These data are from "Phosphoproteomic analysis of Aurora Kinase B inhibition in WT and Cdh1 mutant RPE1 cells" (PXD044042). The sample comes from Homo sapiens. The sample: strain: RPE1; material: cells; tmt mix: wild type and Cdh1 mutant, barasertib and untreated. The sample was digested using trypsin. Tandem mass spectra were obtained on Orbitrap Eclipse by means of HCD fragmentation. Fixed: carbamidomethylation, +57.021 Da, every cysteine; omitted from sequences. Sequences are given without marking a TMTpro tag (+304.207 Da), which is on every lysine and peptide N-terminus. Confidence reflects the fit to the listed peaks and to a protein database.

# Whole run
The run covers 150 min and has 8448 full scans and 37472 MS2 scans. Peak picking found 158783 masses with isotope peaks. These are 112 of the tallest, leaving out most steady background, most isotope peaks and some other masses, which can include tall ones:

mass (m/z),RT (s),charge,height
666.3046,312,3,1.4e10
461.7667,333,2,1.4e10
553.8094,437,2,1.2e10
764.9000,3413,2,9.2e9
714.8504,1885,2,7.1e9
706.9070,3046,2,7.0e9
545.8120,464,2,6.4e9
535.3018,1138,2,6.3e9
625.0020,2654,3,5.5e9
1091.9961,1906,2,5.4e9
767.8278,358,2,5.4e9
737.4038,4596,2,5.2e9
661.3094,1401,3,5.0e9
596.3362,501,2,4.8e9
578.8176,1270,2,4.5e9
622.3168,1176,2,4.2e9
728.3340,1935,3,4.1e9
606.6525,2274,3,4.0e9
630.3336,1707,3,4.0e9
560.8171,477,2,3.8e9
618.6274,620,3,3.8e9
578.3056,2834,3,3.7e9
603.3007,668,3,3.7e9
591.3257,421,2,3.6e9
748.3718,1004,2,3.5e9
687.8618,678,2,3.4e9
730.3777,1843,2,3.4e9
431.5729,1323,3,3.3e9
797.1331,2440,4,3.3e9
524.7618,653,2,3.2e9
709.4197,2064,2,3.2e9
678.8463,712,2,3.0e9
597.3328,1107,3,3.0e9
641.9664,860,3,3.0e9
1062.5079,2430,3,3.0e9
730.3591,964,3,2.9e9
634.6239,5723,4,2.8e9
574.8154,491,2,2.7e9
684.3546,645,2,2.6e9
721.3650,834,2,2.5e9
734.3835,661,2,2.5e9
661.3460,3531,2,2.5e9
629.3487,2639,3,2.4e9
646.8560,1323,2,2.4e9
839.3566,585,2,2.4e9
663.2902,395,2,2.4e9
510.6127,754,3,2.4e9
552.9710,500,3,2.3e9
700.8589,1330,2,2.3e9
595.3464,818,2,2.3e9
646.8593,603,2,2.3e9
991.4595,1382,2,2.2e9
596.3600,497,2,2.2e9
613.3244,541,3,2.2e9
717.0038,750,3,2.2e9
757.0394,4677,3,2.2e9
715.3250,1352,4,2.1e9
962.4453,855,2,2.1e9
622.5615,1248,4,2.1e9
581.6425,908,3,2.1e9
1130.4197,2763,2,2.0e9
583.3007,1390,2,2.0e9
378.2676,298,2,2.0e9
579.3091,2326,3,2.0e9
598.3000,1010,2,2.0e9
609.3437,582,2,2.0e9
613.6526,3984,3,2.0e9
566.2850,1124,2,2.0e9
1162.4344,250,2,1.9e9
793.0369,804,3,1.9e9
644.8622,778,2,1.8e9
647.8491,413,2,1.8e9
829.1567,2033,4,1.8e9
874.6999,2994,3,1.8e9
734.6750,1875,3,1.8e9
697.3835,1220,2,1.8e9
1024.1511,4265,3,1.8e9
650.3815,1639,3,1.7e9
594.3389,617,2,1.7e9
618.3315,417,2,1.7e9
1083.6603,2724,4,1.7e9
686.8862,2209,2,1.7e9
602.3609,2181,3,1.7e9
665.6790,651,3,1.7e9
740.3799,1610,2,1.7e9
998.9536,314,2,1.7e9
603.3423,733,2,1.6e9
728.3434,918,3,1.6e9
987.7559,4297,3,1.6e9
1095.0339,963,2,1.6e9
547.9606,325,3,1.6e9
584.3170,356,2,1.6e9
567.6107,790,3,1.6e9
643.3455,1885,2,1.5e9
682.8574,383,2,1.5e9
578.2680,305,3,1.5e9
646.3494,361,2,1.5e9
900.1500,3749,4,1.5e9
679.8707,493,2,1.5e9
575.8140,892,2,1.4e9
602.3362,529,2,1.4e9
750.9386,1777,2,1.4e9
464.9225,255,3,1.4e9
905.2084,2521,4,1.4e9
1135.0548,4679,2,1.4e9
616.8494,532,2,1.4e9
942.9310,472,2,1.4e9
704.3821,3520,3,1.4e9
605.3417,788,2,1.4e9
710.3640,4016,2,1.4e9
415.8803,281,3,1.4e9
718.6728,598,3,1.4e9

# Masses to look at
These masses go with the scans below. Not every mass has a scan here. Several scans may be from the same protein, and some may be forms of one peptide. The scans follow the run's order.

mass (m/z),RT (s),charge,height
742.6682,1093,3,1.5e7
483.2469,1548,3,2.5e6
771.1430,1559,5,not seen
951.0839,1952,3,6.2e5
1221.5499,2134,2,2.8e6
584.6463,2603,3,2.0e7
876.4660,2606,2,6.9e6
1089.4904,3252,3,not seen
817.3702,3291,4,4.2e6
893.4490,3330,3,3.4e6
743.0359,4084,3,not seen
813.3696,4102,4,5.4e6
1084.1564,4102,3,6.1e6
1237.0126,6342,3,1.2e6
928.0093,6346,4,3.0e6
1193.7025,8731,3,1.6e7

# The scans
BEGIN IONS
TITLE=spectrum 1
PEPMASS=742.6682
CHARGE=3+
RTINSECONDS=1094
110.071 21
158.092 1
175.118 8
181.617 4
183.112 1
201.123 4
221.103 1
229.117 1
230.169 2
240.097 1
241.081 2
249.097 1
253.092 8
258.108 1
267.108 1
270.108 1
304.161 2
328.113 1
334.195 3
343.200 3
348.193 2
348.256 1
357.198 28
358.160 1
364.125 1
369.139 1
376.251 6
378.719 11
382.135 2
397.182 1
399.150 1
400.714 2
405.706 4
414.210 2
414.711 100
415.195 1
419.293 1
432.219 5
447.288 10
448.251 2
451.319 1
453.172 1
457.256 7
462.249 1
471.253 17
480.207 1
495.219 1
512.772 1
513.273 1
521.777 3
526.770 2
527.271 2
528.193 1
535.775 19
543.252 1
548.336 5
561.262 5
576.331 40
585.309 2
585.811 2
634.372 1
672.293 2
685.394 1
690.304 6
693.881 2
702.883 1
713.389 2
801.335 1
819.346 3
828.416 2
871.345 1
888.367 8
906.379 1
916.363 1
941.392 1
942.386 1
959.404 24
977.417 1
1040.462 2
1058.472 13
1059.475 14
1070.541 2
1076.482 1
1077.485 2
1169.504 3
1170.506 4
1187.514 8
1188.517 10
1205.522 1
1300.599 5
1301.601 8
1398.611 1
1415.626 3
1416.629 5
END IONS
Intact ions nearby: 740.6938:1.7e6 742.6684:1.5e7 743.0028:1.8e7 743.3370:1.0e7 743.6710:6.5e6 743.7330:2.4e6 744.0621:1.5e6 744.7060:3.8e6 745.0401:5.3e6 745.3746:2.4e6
Peaks accounted for: 175.118 -> y1 | 304.161 -> y2 | 432.219 -> y3 | 561.262 -> y4 | 690.304 -> y5 | 819.346 -> y6 | 376.251 -> b1 | 447.288 -> b2 | 576.331 -> b3 | 713.389 -> b4 | 357.198 -> b4++ | 828.416 -> b5 | 414.711 -> b5++ | 471.253 -> b6++ | 1070.541 -> b7 | 535.775 -> b7++ | 585.309 -> b8++ | 158.092 -> y1-NH3 | 414.210 -> y3-H2O | 415.195 -> y3-NH3 | 543.252 -> y4-H2O | 672.293 -> y5-H2O | 801.335 -> y6-H2O | 888.367 -> y7-H3PO4 | 959.404 -> y8-H3PO4 | 480.207 -> y8-H3PO4++ | 1058.472 -> y9-H3PO4 | 1187.514 -> y10-H3PO4 | 1300.599 -> y11-H3PO4 | 1415.626 -> y12-H3PO4 | 348.193 -> b4-H2O++ | 405.706 -> b5-H2O++ | 462.249 -> b6-H2O++ | 526.770 -> b7-H2O++ | 348.256 -> a1 | 419.293 -> a2 | 548.336 -> a3 | 685.394 -> a4 | 201.123 -> internal DL-CO | 229.117 -> internal DL | 240.097 -> internal EQ-H2O | 249.097 -> internal EH-H2O | 253.092 -> internal HD | 258.108 -> internal EQ | 267.108 -> internal EH | 358.160 -> internal DLE | 364.125 -> internal EHD-H2O | 382.135 -> internal EHD | 453.172 -> internal AEHD | 495.219 -> internal EHDL | 110.071 -> H immonium | 527.271 -> b7-H2O++ isotope | 585.811 -> b8++ isotope | 1059.475 -> y9-H3PO4 isotope | 1188.517 -> y10-H3PO4 isotope | 1301.601 -> y11-H3PO4 isotope
Rank 1: AAEHDLEVAS(+79.97)EEEQER (almost certain)

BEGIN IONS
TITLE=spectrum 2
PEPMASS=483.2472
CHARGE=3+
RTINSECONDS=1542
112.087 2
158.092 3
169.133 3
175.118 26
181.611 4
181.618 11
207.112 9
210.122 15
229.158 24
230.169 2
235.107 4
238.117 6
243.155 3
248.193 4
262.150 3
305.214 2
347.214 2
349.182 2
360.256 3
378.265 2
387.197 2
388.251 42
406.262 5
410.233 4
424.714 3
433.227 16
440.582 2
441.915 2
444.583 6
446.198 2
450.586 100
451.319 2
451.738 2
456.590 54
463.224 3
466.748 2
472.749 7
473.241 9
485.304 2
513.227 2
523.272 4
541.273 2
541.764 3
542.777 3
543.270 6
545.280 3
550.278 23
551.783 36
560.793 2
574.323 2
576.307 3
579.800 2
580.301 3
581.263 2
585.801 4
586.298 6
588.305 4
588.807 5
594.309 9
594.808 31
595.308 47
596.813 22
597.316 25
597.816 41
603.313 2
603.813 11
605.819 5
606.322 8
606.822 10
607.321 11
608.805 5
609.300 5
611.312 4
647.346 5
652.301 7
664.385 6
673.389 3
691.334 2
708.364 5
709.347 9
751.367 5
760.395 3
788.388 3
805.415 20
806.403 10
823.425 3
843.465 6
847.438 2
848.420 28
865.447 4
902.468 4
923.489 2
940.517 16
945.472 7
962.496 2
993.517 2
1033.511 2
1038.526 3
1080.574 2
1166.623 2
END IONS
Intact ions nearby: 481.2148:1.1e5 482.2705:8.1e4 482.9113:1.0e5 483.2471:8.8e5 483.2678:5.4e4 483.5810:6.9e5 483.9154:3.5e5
Peaks accounted for: -
Rank 1: unidentified

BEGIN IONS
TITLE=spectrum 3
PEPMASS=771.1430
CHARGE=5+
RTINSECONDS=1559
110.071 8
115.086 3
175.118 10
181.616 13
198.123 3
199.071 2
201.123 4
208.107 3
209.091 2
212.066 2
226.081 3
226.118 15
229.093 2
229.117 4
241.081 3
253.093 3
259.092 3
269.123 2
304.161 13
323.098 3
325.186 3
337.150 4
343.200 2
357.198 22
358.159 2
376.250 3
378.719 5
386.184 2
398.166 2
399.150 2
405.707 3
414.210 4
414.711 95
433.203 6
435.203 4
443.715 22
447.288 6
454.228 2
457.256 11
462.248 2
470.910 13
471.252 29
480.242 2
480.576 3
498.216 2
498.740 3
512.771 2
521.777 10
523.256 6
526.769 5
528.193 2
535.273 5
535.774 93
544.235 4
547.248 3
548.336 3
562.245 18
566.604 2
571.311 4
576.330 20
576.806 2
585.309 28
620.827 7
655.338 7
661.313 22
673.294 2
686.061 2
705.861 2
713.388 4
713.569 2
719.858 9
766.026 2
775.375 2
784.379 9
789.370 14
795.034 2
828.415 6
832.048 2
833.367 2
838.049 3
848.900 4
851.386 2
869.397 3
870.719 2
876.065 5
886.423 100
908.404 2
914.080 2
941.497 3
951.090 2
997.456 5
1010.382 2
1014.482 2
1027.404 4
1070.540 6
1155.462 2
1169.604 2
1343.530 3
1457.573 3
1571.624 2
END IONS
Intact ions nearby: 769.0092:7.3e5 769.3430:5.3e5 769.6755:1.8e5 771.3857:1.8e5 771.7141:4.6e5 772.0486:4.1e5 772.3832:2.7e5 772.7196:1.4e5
Against scan 1, the neutral mass is about 1625.70 Da heavier. The peaks in common include scan 1's b5, b5++, b6++, b7, b7++, b8++, y1 and y2.
Peaks accounted for: 175.118 -> y1 | 304.161 -> y2 | 433.203 -> y3 | 562.245 -> y4 | 661.313 -> y5 | 789.370 -> y6 | 886.423 -> y7 | 443.715 -> y7++ | 1014.482 -> y8 | 376.250 -> b1 | 447.288 -> b2 | 576.330 -> b3 | 713.388 -> b4 | 357.198 -> b4++ | 828.415 -> b5 | 414.711 -> b5++ | 941.497 -> b6 | 471.252 -> b6++ | 1070.540 -> b7 | 535.774 -> b7++ | 1169.604 -> b8 | 585.309 -> b8++ | 620.827 -> b9++ | 833.367 -> b12++ | 544.235 -> y4-H2O | 386.184 -> y6-H2O++ | 869.397 -> y7-NH3 | 435.203 -> y7-NH3++ | 997.456 -> y8-NH3 | 498.740 -> y8-H2O++ | 405.707 -> b5-H2O++ | 462.248 -> b6-H2O++ | 526.769 -> b7-H2O++ | 655.338 -> b10-H3PO4++ | 719.858 -> b11-H3PO4++ | 784.379 -> b12-H3PO4++ | 848.900 -> b13-H3PO4++ | 548.336 -> a3 | 198.123 -> internal QP-CO | 201.123 -> internal DL-CO | 226.118 -> internal QP | 229.093 -> internal NN | 229.117 -> internal DL | 241.081 -> internal EE-H2O | 253.093 -> internal HD | 259.092 -> internal EE | 325.186 -> internal PQV | 358.159 -> internal DLE | 414.210 -> internal QER | 454.228 -> internal PQVE | 110.071 -> H immonium
Rank 1: AAEHDLEVAS(+79.97)EEEQEREGSENNQPQVEEER (almost certain)

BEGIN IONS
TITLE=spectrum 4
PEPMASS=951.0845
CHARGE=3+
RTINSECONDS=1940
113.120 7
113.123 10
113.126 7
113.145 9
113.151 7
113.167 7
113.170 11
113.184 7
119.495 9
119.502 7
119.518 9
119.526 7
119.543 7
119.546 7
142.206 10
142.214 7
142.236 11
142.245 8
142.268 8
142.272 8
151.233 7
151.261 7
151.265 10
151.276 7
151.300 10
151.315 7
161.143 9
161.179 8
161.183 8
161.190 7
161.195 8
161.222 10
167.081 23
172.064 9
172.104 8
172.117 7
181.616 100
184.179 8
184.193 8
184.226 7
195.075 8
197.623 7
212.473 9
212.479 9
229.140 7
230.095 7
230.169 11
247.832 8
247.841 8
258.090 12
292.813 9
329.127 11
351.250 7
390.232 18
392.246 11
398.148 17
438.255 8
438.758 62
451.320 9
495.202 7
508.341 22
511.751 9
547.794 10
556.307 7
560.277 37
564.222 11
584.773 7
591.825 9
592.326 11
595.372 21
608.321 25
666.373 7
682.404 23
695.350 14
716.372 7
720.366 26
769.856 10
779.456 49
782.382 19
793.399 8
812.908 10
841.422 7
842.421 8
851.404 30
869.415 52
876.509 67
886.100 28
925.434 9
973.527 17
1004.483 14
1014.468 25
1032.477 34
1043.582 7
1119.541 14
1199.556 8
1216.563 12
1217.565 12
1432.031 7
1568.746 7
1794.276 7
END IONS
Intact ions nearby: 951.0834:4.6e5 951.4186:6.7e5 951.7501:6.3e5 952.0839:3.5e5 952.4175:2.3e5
Peaks accounted for: 451.320 -> y1 | 508.341 -> y2 | 595.372 -> y3 | 682.404 -> y4 | 779.456 -> y5 | 390.232 -> y5++ | 876.509 -> y6 | 438.758 -> y6++ | 392.246 -> b1 | 608.321 -> b3 | 695.350 -> b4 | 782.382 -> b5 | 869.415 -> b6 | 1032.477 -> b7 | 1216.563 -> b9 | 851.404 -> b6-H2O | 1014.468 -> b7-H2O | 841.422 -> a6 | 1004.483 -> a7 | 329.127 -> internal PCA | 842.421 -> a6 isotope | 1217.565 -> b9 isotope
Rank 1: STDSSSYPSPCAS(+79.97)PS(+79.97)PPSSGK (more likely than not); or STDSSSYPS(+79.97)PCAS(+79.97)PSPPSSGK (less likely); or STDSSSYPS(+79.97)PCASPS(+79.97)PPSSGK (less likely)

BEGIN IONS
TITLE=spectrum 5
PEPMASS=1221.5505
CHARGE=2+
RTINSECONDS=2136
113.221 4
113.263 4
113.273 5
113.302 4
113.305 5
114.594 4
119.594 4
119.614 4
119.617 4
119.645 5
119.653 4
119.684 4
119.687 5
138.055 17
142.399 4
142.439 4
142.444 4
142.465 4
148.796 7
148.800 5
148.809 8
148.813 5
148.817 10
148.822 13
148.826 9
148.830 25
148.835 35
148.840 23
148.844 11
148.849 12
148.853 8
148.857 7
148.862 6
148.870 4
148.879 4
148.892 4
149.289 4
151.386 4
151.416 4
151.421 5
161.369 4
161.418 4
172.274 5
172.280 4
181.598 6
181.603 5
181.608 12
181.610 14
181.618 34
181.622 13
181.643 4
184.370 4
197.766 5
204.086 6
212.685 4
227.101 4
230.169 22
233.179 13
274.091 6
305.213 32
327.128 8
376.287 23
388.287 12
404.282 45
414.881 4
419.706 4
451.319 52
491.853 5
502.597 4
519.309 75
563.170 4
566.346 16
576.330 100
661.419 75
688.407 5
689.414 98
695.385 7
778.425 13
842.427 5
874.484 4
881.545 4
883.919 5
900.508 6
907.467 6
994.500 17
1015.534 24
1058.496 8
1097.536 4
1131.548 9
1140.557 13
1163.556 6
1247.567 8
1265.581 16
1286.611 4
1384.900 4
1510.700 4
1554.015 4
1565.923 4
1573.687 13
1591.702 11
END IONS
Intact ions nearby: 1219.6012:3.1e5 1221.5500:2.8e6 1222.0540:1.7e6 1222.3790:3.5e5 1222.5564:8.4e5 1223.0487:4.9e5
Peaks accounted for: 451.319 -> y1 | 566.346 -> y2 | 695.385 -> y3 | 842.427 -> y4 | 1058.496 -> y6 | 404.282 -> b1 | 519.309 -> b2 | 576.330 -> b3 | 689.414 -> b4 | 900.508 -> b6 | 1015.534 -> b7 | 778.425 -> y4-CH4SO | 907.467 -> y5-CH4SO | 994.500 -> y6-CH4SO | 1286.611 -> b10-H3PO4 | 376.287 -> a1 | 661.419 -> a4 | 327.128 -> internal PND | 305.213 -> whole tag
Rank 1: VDGIPNDS(+79.97)SDSEM(+15.99)EDK (about even); or VDGIPNDSS(+79.97)DSEM(+15.99)EDK (less likely)

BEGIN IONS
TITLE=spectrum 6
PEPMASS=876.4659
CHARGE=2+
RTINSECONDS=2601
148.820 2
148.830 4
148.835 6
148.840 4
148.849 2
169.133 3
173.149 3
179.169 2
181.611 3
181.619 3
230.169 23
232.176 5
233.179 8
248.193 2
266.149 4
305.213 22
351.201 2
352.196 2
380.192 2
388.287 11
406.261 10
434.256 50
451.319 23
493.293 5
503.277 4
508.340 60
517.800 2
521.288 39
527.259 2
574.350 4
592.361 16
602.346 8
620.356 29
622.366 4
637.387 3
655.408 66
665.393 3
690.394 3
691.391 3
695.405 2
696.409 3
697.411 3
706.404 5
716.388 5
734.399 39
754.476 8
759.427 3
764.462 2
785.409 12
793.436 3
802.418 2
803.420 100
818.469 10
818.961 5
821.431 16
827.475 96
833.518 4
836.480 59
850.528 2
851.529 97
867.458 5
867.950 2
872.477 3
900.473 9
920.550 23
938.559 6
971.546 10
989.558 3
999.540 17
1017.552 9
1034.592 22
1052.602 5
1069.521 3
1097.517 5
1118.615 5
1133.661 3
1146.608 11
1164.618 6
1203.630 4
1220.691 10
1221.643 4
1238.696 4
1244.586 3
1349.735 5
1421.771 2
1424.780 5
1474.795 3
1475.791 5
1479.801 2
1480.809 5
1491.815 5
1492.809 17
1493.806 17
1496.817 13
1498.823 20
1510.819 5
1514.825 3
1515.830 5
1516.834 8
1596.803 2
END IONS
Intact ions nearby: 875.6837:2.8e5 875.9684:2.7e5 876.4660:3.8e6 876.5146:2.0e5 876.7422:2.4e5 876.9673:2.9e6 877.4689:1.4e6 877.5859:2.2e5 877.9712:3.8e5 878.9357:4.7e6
Peaks accounted for: 451.319 -> y1 | 508.340 -> y2 | 655.408 -> y3 | 754.476 -> y4 | 851.529 -> y5 | 434.256 -> b1 | 521.288 -> b2 | 620.356 -> b3 | 734.399 -> b4 | 1097.517 -> b7 | 1244.586 -> b8 | 920.550 -> y6-H3PO4 | 1034.592 -> y7-H3PO4 | 517.800 -> y7-H3PO4++ | 1133.661 -> y8-H3PO4 | 1220.691 -> y9-H3PO4 | 503.277 -> b2-H2O | 602.346 -> b3-H2O | 716.388 -> b4-H2O | 803.420 -> b5-H3PO4 | 900.473 -> b6-H3PO4 | 999.540 -> b7-H3PO4 | 1146.608 -> b8-H3PO4 | 1203.630 -> b9-H3PO4 | 406.261 -> a1 | 493.293 -> a2 | 592.361 -> a3 | 706.404 -> a4 | 1069.521 -> a7 | 827.475 -> parent-H3PO4++ | 867.458 -> parent-H2O++ | 867.950 -> parent-NH3++ | 305.213 -> whole tag
Rank 1: ESVNS(+79.97)PVFGK (almost certain)

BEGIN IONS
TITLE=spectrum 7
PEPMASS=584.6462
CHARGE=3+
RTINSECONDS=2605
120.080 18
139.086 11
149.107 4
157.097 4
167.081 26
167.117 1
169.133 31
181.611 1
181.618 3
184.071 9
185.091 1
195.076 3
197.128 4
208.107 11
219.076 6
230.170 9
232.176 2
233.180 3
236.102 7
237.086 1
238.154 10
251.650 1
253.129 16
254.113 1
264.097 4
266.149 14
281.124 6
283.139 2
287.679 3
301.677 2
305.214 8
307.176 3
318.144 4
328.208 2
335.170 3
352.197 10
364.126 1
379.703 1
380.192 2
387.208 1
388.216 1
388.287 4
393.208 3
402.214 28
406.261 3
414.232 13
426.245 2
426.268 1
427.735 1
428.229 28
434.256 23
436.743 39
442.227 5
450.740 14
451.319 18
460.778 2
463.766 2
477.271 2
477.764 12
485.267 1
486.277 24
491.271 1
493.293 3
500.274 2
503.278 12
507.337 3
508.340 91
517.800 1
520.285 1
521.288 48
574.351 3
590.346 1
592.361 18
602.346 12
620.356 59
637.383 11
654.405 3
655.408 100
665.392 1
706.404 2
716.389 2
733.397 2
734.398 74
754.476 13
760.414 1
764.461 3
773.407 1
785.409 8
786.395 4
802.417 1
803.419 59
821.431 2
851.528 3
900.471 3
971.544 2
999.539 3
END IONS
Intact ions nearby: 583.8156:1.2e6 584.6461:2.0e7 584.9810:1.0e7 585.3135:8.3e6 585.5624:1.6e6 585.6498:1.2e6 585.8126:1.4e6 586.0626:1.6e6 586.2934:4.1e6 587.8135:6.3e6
The same neutral mass as scan 6, in a different charge state and at about the same time. The peaks in common include scan 6's b2, b3, b4, y1, y2, y3, y4 and y5.
Peaks accounted for: 451.319 -> y1 | 508.340 -> y2 | 655.408 -> y3 | 328.208 -> y3++ | 754.476 -> y4 | 851.528 -> y5 | 426.268 -> y5++ | 434.256 -> b1 | 521.288 -> b2 | 620.356 -> b3 | 734.398 -> b4 | 460.778 -> y6-H3PO4++ | 517.800 -> y7-H3PO4++ | 503.278 -> b2-H2O | 602.346 -> b3-H2O | 716.389 -> b4-H2O | 803.419 -> b5-H3PO4 | 900.471 -> b6-H3PO4 | 999.539 -> b7-H3PO4 | 406.261 -> a1 | 493.293 -> a2 | 592.361 -> a3 | 706.404 -> a4 | 169.133 -> internal PV-CO | 197.128 -> internal PV | 364.126 -> internal S(+79.97)PV | 120.080 -> F immonium | 305.214 -> whole tag
Rank 1: ESVNS(+79.97)PVFGK (almost certain)

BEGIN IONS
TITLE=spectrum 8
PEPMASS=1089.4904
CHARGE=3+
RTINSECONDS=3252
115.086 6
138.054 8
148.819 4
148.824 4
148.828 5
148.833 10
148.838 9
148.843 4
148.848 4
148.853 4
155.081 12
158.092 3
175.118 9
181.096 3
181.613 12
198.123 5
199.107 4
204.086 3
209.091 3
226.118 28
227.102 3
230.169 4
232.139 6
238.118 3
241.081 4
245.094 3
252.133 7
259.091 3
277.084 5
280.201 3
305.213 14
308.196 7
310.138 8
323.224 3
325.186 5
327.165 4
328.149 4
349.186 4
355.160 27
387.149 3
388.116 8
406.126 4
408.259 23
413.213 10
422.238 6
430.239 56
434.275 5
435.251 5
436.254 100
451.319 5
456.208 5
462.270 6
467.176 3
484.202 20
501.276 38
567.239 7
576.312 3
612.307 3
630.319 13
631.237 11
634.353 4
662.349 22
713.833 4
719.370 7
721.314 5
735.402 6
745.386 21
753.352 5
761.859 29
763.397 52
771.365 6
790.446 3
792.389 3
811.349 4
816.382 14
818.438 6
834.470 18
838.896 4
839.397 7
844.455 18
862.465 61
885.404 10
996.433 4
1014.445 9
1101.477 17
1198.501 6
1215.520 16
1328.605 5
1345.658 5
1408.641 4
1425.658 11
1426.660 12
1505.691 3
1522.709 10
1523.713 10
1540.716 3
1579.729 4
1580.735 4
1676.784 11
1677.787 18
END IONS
Peaks accounted for: 175.118 -> y1 | 232.139 -> y2 | 430.239 -> y4 | 501.276 -> y5 | 630.319 -> y6 | 816.382 -> y8 | 436.254 -> b1 | 662.349 -> b3 | 763.397 -> b4 | 862.465 -> b5 | 1345.658 -> b9 | 158.092 -> y1-NH3 | 413.213 -> y4-NH3 | 612.307 -> y6-H2O | 885.404 -> y9-H3PO4 | 1014.445 -> y10-H3PO4 | 1101.477 -> y11-H3PO4 | 1215.520 -> y12-H3PO4 | 1328.605 -> y13-H3PO4 | 1425.658 -> y14-H3PO4 | 1522.709 -> y15-H3PO4 | 761.859 -> y15-H3PO4++ | 1579.729 -> y16-H3PO4 | 1676.784 -> y17-H3PO4 | 838.896 -> y17-H3PO4++ | 745.386 -> b4-H2O | 844.455 -> b5-H2O | 408.259 -> a1 | 634.353 -> a3 | 735.402 -> a4 | 834.470 -> a5 | 155.081 -> internal PG | 181.096 -> internal PT-H2O | 198.123 -> internal PQ-CO | 199.107 -> internal PT | 209.091 -> internal PE-H2O | 226.118 -> internal PQ | 227.102 -> internal PE | 241.081 -> internal EE-H2O | 245.094 -> internal M(+15.99)P | 252.133 -> internal PGP | 259.091 -> internal EE | 277.084 -> internal EM(+15.99) | 308.196 -> internal PPL | 310.138 -> internal PET-H2O | 325.186 -> internal VPQ | 327.165 -> internal APTG | 328.149 -> internal PET | 349.186 -> internal PGPP | 355.160 -> internal PQE | 387.149 -> internal QEE | 388.116 -> internal EEM(+15.99)-H2O | 406.126 -> internal EEM(+15.99) | 422.238 -> internal PPLN | 462.270 -> internal PGPPL | 484.202 -> internal PQEE | 576.312 -> internal PGPPLN | 631.237 -> internal PQEEM(+15.99) | 305.213 -> whole tag | 839.397 -> y17-H3PO4++ isotope | 1426.660 -> y14-H3PO4 isotope | 1523.713 -> y15-H3PO4 isotope | 1580.735 -> y16-H3PO4 isotope | 1677.787 -> y17-H3PO4 isotope
Rank 1: MPETVPQEEM(+15.99)PGPPLNSES(+79.97)GEEAPTGR (highly likely)

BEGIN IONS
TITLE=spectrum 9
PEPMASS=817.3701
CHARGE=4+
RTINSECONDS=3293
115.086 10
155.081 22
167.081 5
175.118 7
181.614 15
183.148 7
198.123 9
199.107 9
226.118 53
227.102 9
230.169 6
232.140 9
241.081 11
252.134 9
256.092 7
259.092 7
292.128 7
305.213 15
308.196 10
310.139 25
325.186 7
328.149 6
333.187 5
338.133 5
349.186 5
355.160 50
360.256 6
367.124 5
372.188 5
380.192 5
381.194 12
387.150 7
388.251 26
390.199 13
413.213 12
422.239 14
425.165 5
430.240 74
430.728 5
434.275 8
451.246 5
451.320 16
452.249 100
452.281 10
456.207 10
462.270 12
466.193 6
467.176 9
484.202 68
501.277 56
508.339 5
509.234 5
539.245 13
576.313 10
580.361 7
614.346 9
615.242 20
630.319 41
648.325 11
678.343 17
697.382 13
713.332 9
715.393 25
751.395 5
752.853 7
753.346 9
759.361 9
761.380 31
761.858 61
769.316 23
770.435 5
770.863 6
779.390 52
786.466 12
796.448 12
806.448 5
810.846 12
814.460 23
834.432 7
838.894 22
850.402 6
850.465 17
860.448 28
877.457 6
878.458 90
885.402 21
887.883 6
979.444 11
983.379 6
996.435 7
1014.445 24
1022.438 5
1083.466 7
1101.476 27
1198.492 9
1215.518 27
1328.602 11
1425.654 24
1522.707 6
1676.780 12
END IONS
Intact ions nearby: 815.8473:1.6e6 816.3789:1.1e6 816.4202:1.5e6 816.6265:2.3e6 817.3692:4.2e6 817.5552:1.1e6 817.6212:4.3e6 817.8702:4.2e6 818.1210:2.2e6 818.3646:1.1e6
Same neutral mass as scan 8, at another charge. A modification may sit on another residue here, which would move the fragments between the two sites. The peaks in common include that scan's y1, y2, y4, y5 and y6.
Peaks accounted for: 175.118 -> y1 | 232.140 -> y2 | 333.187 -> y3 | 430.240 -> y4 | 501.277 -> y5 | 630.319 -> y6 | 759.361 -> y7 | 983.379 -> y9 | 810.846 -> y15++ | 887.883 -> y17++ | 452.249 -> b1 | 678.343 -> b3 | 779.390 -> b4 | 878.458 -> b5 | 413.213 -> y4-NH3 | 885.402 -> y9-H3PO4 | 1014.445 -> y10-H3PO4 | 1101.476 -> y11-H3PO4 | 1215.518 -> y12-H3PO4 | 1328.602 -> y13-H3PO4 | 1425.654 -> y14-H3PO4 | 713.332 -> y14-H3PO4++ | 1522.707 -> y15-H3PO4 | 761.858 -> y15-H3PO4++ | 1676.780 -> y17-H3PO4 | 838.894 -> y17-H3PO4++ | 614.346 -> b3-CH4SO | 715.393 -> b4-CH4SO | 761.380 -> b4-H2O | 814.460 -> b5-CH4SO | 860.448 -> b5-H2O | 751.395 -> a4 | 850.465 -> a5 | 155.081 -> internal PG | 198.123 -> internal PQ-CO | 199.107 -> internal PT | 226.118 -> internal PQ | 227.102 -> internal PE | 241.081 -> internal EE-H2O | 252.134 -> internal PGP | 259.092 -> internal EE | 308.196 -> internal PPL | 310.139 -> internal PET-H2O | 325.186 -> internal VPQ | 328.149 -> internal PET | 349.186 -> internal PGPP | 355.160 -> internal PQE | 387.150 -> internal QEE | 422.239 -> internal PPLN | 462.270 -> internal PGPPL | 484.202 -> internal PQEE | 576.313 -> internal PGPPLN | 615.242 -> internal PQEEM | 305.213 -> whole tag
Rank 1: M(+15.99)PETVPQEEMPGPPLNSES(+79.97)GEEAPTGR (almost certain)

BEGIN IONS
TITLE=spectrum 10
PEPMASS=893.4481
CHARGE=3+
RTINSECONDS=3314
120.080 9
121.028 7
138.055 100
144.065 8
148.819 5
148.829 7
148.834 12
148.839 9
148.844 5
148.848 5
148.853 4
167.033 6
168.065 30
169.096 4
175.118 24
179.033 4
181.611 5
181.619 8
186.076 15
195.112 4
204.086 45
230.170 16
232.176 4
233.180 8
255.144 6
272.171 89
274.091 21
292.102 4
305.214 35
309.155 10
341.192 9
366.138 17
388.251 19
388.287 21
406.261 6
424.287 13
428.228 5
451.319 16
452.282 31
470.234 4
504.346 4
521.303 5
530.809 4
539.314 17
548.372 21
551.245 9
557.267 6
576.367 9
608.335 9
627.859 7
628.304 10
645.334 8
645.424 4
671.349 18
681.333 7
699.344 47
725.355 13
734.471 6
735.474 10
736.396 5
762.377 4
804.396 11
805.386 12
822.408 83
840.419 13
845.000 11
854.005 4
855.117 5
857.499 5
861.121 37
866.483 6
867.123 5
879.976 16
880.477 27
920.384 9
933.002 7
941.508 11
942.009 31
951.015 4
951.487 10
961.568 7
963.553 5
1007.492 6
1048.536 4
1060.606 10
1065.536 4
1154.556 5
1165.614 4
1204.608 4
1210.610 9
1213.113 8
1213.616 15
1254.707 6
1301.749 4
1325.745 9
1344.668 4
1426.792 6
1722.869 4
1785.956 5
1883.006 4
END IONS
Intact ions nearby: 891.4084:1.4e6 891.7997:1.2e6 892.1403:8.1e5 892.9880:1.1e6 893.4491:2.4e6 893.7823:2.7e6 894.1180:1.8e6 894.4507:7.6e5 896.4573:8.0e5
Peaks accounted for: 175.118 -> y1 | 272.171 -> y2 | 920.384 -> y8 | 452.282 -> b1 | 539.314 -> b2 | 699.344 -> b3 | 1007.492 -> b6 | 1154.556 -> b7 | 879.976 -> b10++ | 255.144 -> y2-NH3 | 341.192 -> y3-H3PO4 | 470.234 -> y4-H3PO4 | 557.267 -> y5-H3PO4 | 628.304 -> y6-H3PO4 | 725.355 -> y7-H3PO4 | 822.408 -> y8-H3PO4 | 1254.707 -> y9-H3PO4 | 627.859 -> y9-H3PO4++ | 1325.745 -> y10-H3PO4 | 1426.792 -> y11-H3PO4 | 941.508 -> y15-H3PO4++ | 521.303 -> b2-H2O | 681.333 -> b3-H2O | 424.287 -> a1 | 671.349 -> a3 | 309.155 -> internal PPN | 963.553 -> internal PNFTAK | 120.080 -> F immonium | 305.214 -> whole tag | 880.477 -> b10++ isotope
Rank 1: FSCPPNFTAKPPASES(+79.97)PR (almost certain)

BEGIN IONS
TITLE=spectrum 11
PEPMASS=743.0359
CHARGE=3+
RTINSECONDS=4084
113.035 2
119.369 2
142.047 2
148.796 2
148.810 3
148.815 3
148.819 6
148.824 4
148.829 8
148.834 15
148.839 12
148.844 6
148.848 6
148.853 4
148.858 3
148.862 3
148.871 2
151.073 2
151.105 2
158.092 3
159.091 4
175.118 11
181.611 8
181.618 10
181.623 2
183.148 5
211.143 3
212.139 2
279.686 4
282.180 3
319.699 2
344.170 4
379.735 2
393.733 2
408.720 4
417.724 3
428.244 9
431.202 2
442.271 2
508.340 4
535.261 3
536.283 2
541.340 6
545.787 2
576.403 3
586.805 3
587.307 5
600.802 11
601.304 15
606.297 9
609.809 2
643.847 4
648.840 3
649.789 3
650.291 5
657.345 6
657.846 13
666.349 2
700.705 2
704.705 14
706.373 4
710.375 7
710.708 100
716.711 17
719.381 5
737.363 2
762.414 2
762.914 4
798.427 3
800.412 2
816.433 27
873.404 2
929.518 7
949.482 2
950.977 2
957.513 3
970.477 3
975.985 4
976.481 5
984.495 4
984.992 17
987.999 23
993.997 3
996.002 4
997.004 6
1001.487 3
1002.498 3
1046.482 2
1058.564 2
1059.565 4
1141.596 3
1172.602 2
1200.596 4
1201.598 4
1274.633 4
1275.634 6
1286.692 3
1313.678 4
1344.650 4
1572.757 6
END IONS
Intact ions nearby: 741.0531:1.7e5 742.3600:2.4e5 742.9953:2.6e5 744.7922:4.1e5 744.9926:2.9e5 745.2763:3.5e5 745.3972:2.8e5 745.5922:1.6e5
Peaks accounted for: 175.118 -> y1 | 535.261 -> y4 | 606.297 -> y5 | 719.381 -> y6 | 816.433 -> y7 | 408.720 -> y7++ | 929.518 -> y8 | 1058.564 -> y9 | 1274.633 -> y11 | 279.686 -> b2++ | 393.733 -> b4++ | 649.789 -> b8++ | 158.092 -> y1-NH3 | 344.170 -> y2-NH3 | 431.202 -> y3-NH3 | 798.427 -> y7-H2O | 541.340 -> b2-NH3 | 319.699 -> b3-NH3++ | 428.244 -> b5-H3PO4++ | 536.283 -> b7-H3PO4++ | 1200.596 -> b8-H3PO4 | 600.802 -> b8-H3PO4++ | 1313.678 -> b9-H3PO4 | 657.345 -> b9-H3PO4++ | 762.414 -> b11-H3PO4++ | 710.375 -> parent-H3PO4+++ | 737.363 -> parent-NH3+++ | 282.180 -> internal PLA | 159.091 -> W immonium | 601.304 -> b8-H3PO4++ isotope | 650.291 -> b8++ isotope | 1201.598 -> b8-H3PO4 isotope | 1275.634 -> y11 isotope
Rank 1: PRPMS(+79.97)SEELPLASSWR (almost certain)

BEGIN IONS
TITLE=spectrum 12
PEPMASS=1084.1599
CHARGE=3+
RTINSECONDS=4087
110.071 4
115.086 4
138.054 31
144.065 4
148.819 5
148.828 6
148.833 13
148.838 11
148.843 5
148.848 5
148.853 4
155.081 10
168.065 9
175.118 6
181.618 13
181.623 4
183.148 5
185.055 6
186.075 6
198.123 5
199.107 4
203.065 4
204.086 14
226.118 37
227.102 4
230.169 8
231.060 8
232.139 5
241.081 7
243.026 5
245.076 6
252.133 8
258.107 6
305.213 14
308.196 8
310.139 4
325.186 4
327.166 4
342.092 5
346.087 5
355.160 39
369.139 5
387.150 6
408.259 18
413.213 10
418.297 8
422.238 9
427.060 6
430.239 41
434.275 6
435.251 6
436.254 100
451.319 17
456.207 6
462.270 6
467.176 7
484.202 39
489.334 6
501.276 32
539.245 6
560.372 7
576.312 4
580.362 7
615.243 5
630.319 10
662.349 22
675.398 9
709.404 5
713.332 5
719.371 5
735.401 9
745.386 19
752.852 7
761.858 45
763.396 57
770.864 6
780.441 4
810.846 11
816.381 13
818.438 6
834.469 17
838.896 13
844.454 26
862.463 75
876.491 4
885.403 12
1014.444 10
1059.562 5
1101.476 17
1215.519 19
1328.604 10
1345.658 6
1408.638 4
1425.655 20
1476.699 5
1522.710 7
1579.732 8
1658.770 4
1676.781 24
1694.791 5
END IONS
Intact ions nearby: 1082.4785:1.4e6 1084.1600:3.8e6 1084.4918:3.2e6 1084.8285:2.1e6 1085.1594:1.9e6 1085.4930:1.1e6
Relative to scan 8, the neutral mass is about 15.99 Da lighter. Shared peaks include that scan's b5, b9, y1, y2, y4, y5, y6 and y8.
Peaks accounted for: 175.118 -> y1 | 232.139 -> y2 | 430.239 -> y4 | 501.276 -> y5 | 630.319 -> y6 | 816.381 -> y8 | 810.846 -> y15++ | 436.254 -> b1 | 662.349 -> b3 | 763.396 -> b4 | 862.463 -> b5 | 1345.658 -> b9 | 1476.699 -> b10 | 413.213 -> y4-NH3 | 885.403 -> y9-H3PO4 | 1014.444 -> y10-H3PO4 | 1101.476 -> y11-H3PO4 | 1215.519 -> y12-H3PO4 | 1328.604 -> y13-H3PO4 | 1425.655 -> y14-H3PO4 | 713.332 -> y14-H3PO4++ | 1522.710 -> y15-H3PO4 | 761.858 -> y15-H3PO4++ | 1579.732 -> y16-H3PO4 | 1676.781 -> y17-H3PO4 | 838.896 -> y17-H3PO4++ | 745.386 -> b4-H2O | 844.454 -> b5-H2O | 408.259 -> a1 | 735.401 -> a4 | 834.469 -> a5 | 155.081 -> internal PG | 198.123 -> internal PQ-CO | 199.107 -> internal PT | 226.118 -> internal PQ | 227.102 -> internal PE | 252.133 -> internal PGP | 258.107 -> internal QE | 308.196 -> internal PPL | 325.186 -> internal VPQ | 327.166 -> internal APTG | 355.160 -> internal PQE | 369.139 -> internal QEE-H2O | 387.150 -> internal QEE | 422.238 -> internal PPLN | 462.270 -> internal PGPPL | 484.202 -> internal PQEE | 576.312 -> internal PGPPLN | 615.243 -> internal PQEEM | 305.213 -> whole tag
Rank 1: MPETVPQEEMPGPPLNSES(+79.97)GEEAPTGR (almost certain)

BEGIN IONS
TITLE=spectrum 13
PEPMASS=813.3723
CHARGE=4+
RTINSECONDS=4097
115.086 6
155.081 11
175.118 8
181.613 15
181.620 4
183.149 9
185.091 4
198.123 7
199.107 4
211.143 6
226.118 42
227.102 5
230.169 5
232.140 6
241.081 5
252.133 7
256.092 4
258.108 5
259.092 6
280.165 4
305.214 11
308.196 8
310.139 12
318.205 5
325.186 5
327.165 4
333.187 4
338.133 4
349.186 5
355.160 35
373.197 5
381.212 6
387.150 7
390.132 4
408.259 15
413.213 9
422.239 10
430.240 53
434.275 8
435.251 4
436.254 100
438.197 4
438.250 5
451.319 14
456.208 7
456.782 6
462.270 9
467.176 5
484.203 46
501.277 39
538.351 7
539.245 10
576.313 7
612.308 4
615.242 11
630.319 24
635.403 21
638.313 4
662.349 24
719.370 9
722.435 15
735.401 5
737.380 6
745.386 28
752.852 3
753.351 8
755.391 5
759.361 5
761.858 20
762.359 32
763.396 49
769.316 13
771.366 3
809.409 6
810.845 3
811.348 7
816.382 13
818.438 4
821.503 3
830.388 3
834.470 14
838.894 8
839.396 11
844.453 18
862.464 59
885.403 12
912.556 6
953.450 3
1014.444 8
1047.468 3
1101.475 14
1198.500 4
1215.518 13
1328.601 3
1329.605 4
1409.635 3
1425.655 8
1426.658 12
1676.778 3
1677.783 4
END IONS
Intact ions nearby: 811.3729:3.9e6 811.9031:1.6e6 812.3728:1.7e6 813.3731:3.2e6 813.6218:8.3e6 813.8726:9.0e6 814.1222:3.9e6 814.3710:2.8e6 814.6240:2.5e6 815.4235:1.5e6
The same neutral mass as scan 12, in a different charge state and at about the same time. Shared peaks include that scan's b5, y1, y2, y4, y5, y6, y8 and y15++.
Peaks accounted for: 175.118 -> y1 | 232.140 -> y2 | 333.187 -> y3 | 430.240 -> y4 | 501.277 -> y5 | 630.319 -> y6 | 759.361 -> y7 | 816.382 -> y8 | 810.845 -> y15++ | 436.254 -> b1 | 662.349 -> b3 | 763.396 -> b4 | 862.464 -> b5 | 413.213 -> y4-NH3 | 612.308 -> y6-H2O | 885.403 -> y9-H3PO4 | 1014.444 -> y10-H3PO4 | 1101.475 -> y11-H3PO4 | 1215.518 -> y12-H3PO4 | 1328.601 -> y13-H3PO4 | 1425.655 -> y14-H3PO4 | 761.858 -> y15-H3PO4++ | 1676.778 -> y17-H3PO4 | 838.894 -> y17-H3PO4++ | 745.386 -> b4-H2O | 844.453 -> b5-H2O | 408.259 -> a1 | 735.401 -> a4 | 834.470 -> a5 | 155.081 -> internal PG | 183.149 -> internal PL-CO | 198.123 -> internal PQ-CO | 199.107 -> internal PT | 211.143 -> internal PL | 226.118 -> internal PQ | 227.102 -> internal PE | 241.081 -> internal EE-H2O | 252.133 -> internal PGP | 258.108 -> internal QE | 259.092 -> internal EE | 308.196 -> internal PPL | 325.186 -> internal VPQ | 327.165 -> internal APTG | 349.186 -> internal PGPP | 355.160 -> internal PQE | 387.150 -> internal QEE | 390.132 -> internal EEM | 422.239 -> internal PPLN | 462.270 -> internal PGPPL | 484.203 -> internal PQEE | 576.313 -> internal PGPPLN | 615.242 -> internal PQEEM | 638.313 -> internal PPLNSE | 305.214 -> whole tag | 762.359 -> y15-H3PO4++ isotope | 839.396 -> y17-H3PO4++ isotope | 1329.605 -> y13-H3PO4 isotope | 1426.658 -> y14-H3PO4 isotope | 1677.783 -> y17-H3PO4 isotope
Rank 1: MPETVPQEEMPGPPLNSES(+79.97)GEEAPTGR (almost certain)

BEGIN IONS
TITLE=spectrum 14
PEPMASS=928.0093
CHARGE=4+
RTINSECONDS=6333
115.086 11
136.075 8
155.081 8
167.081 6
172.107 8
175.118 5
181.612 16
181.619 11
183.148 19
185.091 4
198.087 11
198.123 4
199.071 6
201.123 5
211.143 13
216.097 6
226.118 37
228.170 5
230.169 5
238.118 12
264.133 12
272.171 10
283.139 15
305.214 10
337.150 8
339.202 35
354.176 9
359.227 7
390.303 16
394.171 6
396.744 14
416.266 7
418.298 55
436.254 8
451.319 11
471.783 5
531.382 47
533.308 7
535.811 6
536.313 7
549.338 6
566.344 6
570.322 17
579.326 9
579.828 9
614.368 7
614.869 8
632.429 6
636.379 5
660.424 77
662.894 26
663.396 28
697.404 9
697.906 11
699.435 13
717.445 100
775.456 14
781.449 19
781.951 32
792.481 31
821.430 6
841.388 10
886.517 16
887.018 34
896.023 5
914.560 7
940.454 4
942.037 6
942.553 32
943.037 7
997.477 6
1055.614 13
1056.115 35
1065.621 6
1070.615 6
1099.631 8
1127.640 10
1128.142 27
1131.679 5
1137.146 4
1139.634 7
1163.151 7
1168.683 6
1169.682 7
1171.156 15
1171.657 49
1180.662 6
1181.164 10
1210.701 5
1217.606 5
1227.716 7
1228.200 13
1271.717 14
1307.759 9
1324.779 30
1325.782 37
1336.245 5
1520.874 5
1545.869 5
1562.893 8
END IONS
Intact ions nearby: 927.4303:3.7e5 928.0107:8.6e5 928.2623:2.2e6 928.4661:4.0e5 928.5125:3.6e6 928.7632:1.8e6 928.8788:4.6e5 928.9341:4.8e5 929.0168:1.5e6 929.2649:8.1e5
Peaks accounted for: 175.118 -> y1 | 272.171 -> y2 | 792.481 -> y7 | 396.744 -> y7++ | 614.368 -> y11++ | 1324.779 -> y12 | 662.894 -> y12++ | 418.298 -> b1 | 531.382 -> b2 | 660.424 -> b3 | 717.445 -> b4 | 942.553 -> b6 | 1070.615 -> b7 | 775.456 -> y7-NH3 | 1210.701 -> y11-NH3 | 1307.759 -> y12-NH3 | 697.404 -> y13-H3PO4++ | 781.449 -> y15-H3PO4++ | 821.430 -> y15-H2O++ | 886.517 -> y17-H3PO4++ | 1055.614 -> y20-H3PO4++ | 1127.640 -> y22-H3PO4++ | 1171.156 -> y23-H3PO4++ | 699.435 -> b4-H2O | 1139.634 -> b8-H2O | 390.303 -> a1 | 632.429 -> a3 | 914.560 -> a6 | 155.081 -> internal GP | 167.081 -> internal SP-H2O | 183.148 -> internal PL-CO | 185.091 -> internal SP | 198.087 -> internal QS-H2O | 198.123 -> internal PQ-CO | 201.123 -> internal SL | 211.143 -> internal PL | 216.097 -> internal QS | 226.118 -> internal PQ | 283.139 -> internal GPQ | 339.202 -> internal PLQ | 354.176 -> internal PQQ | 436.254 -> internal PLQP | 533.308 -> internal PPPQI | 549.338 -> internal PLQPI | 305.214 -> whole tag | 614.869 -> y11++ isotope | 663.396 -> y12++ isotope | 697.906 -> y13-H3PO4++ isotope | 781.951 -> y15-H3PO4++ isotope | 1325.782 -> y12 isotope
Rank 1: ILEGPQQSLSGSPLQPIPAS(+79.97)PPPQIPPGLRPR (almost certain)

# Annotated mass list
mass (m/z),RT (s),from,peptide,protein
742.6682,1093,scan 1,AAEHDLEVAS(+79.97)EEEQER,ANKRD26
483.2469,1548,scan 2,no label,-
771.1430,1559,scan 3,AAEHDLEVAS(+79.97)EEEQEREGSENNQPQVEEER,ANKRD26
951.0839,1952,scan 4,STDSSSYPSPCAS(+79.97)PS(+79.97)PPSSGK (site uncertain),YTHDC2
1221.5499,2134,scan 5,VDGIPNDS(+79.97)SDSEM(+15.99)EDK (site uncertain),YTHDC2
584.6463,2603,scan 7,ESVNS(+79.97)PVFGK,ANKRD26
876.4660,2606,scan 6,ESVNS(+79.97)PVFGK,ANKRD26
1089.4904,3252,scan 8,MPETVPQEEM(+15.99)PGPPLNSES(+79.97)GEEAPTGR,POLR1G
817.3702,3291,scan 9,M(+15.99)PETVPQEEMPGPPLNSES(+79.97)GEEAPTGR,POLR1G
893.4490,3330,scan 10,FSCPPNFTAKPPASES(+79.97)PR,POLR1G
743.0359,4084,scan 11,PRPMS(+79.97)SEELPLASSWR,YTHDC2
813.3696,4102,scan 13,MPETVPQEEMPGPPLNSES(+79.97)GEEAPTGR,POLR1G
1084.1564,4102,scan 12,MPETVPQEEMPGPPLNSES(+79.97)GEEAPTGR,POLR1G
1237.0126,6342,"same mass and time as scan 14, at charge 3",ILEGPQQSLSGSPLQPIPAS(+79.97)PPPQIPPGLRPR,POLR1G
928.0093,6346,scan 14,ILEGPQQSLSGSPLQPIPAS(+79.97)PPPQIPPGLRPR,POLR1G
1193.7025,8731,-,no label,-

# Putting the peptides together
- Scans 1, 3, 6 and 7: 3 peptides of Ankyrin repeat domain-containing protein 26 (ANKRD26, Q9UPS8). These scans cover residues 521-550 and 627-636 of its 1710 residues.
- Scans 4, 5 and 11: 3 peptides of 3'-5' RNA helicase YTHDC2 (YTHDC2, Q9H6S0). These scans cover residues 1082-1097, 1179-1194 and 1255-1275 of its 1430 residues.
- Scans 8, 9, 10, 12, 13 and 14: 3 peptides of DNA-directed RNA polymerase I subunit RPA34 (POLR1G, O15446). These scans cover residues 12-29, 117-148 and 472-498 of its 510 residues.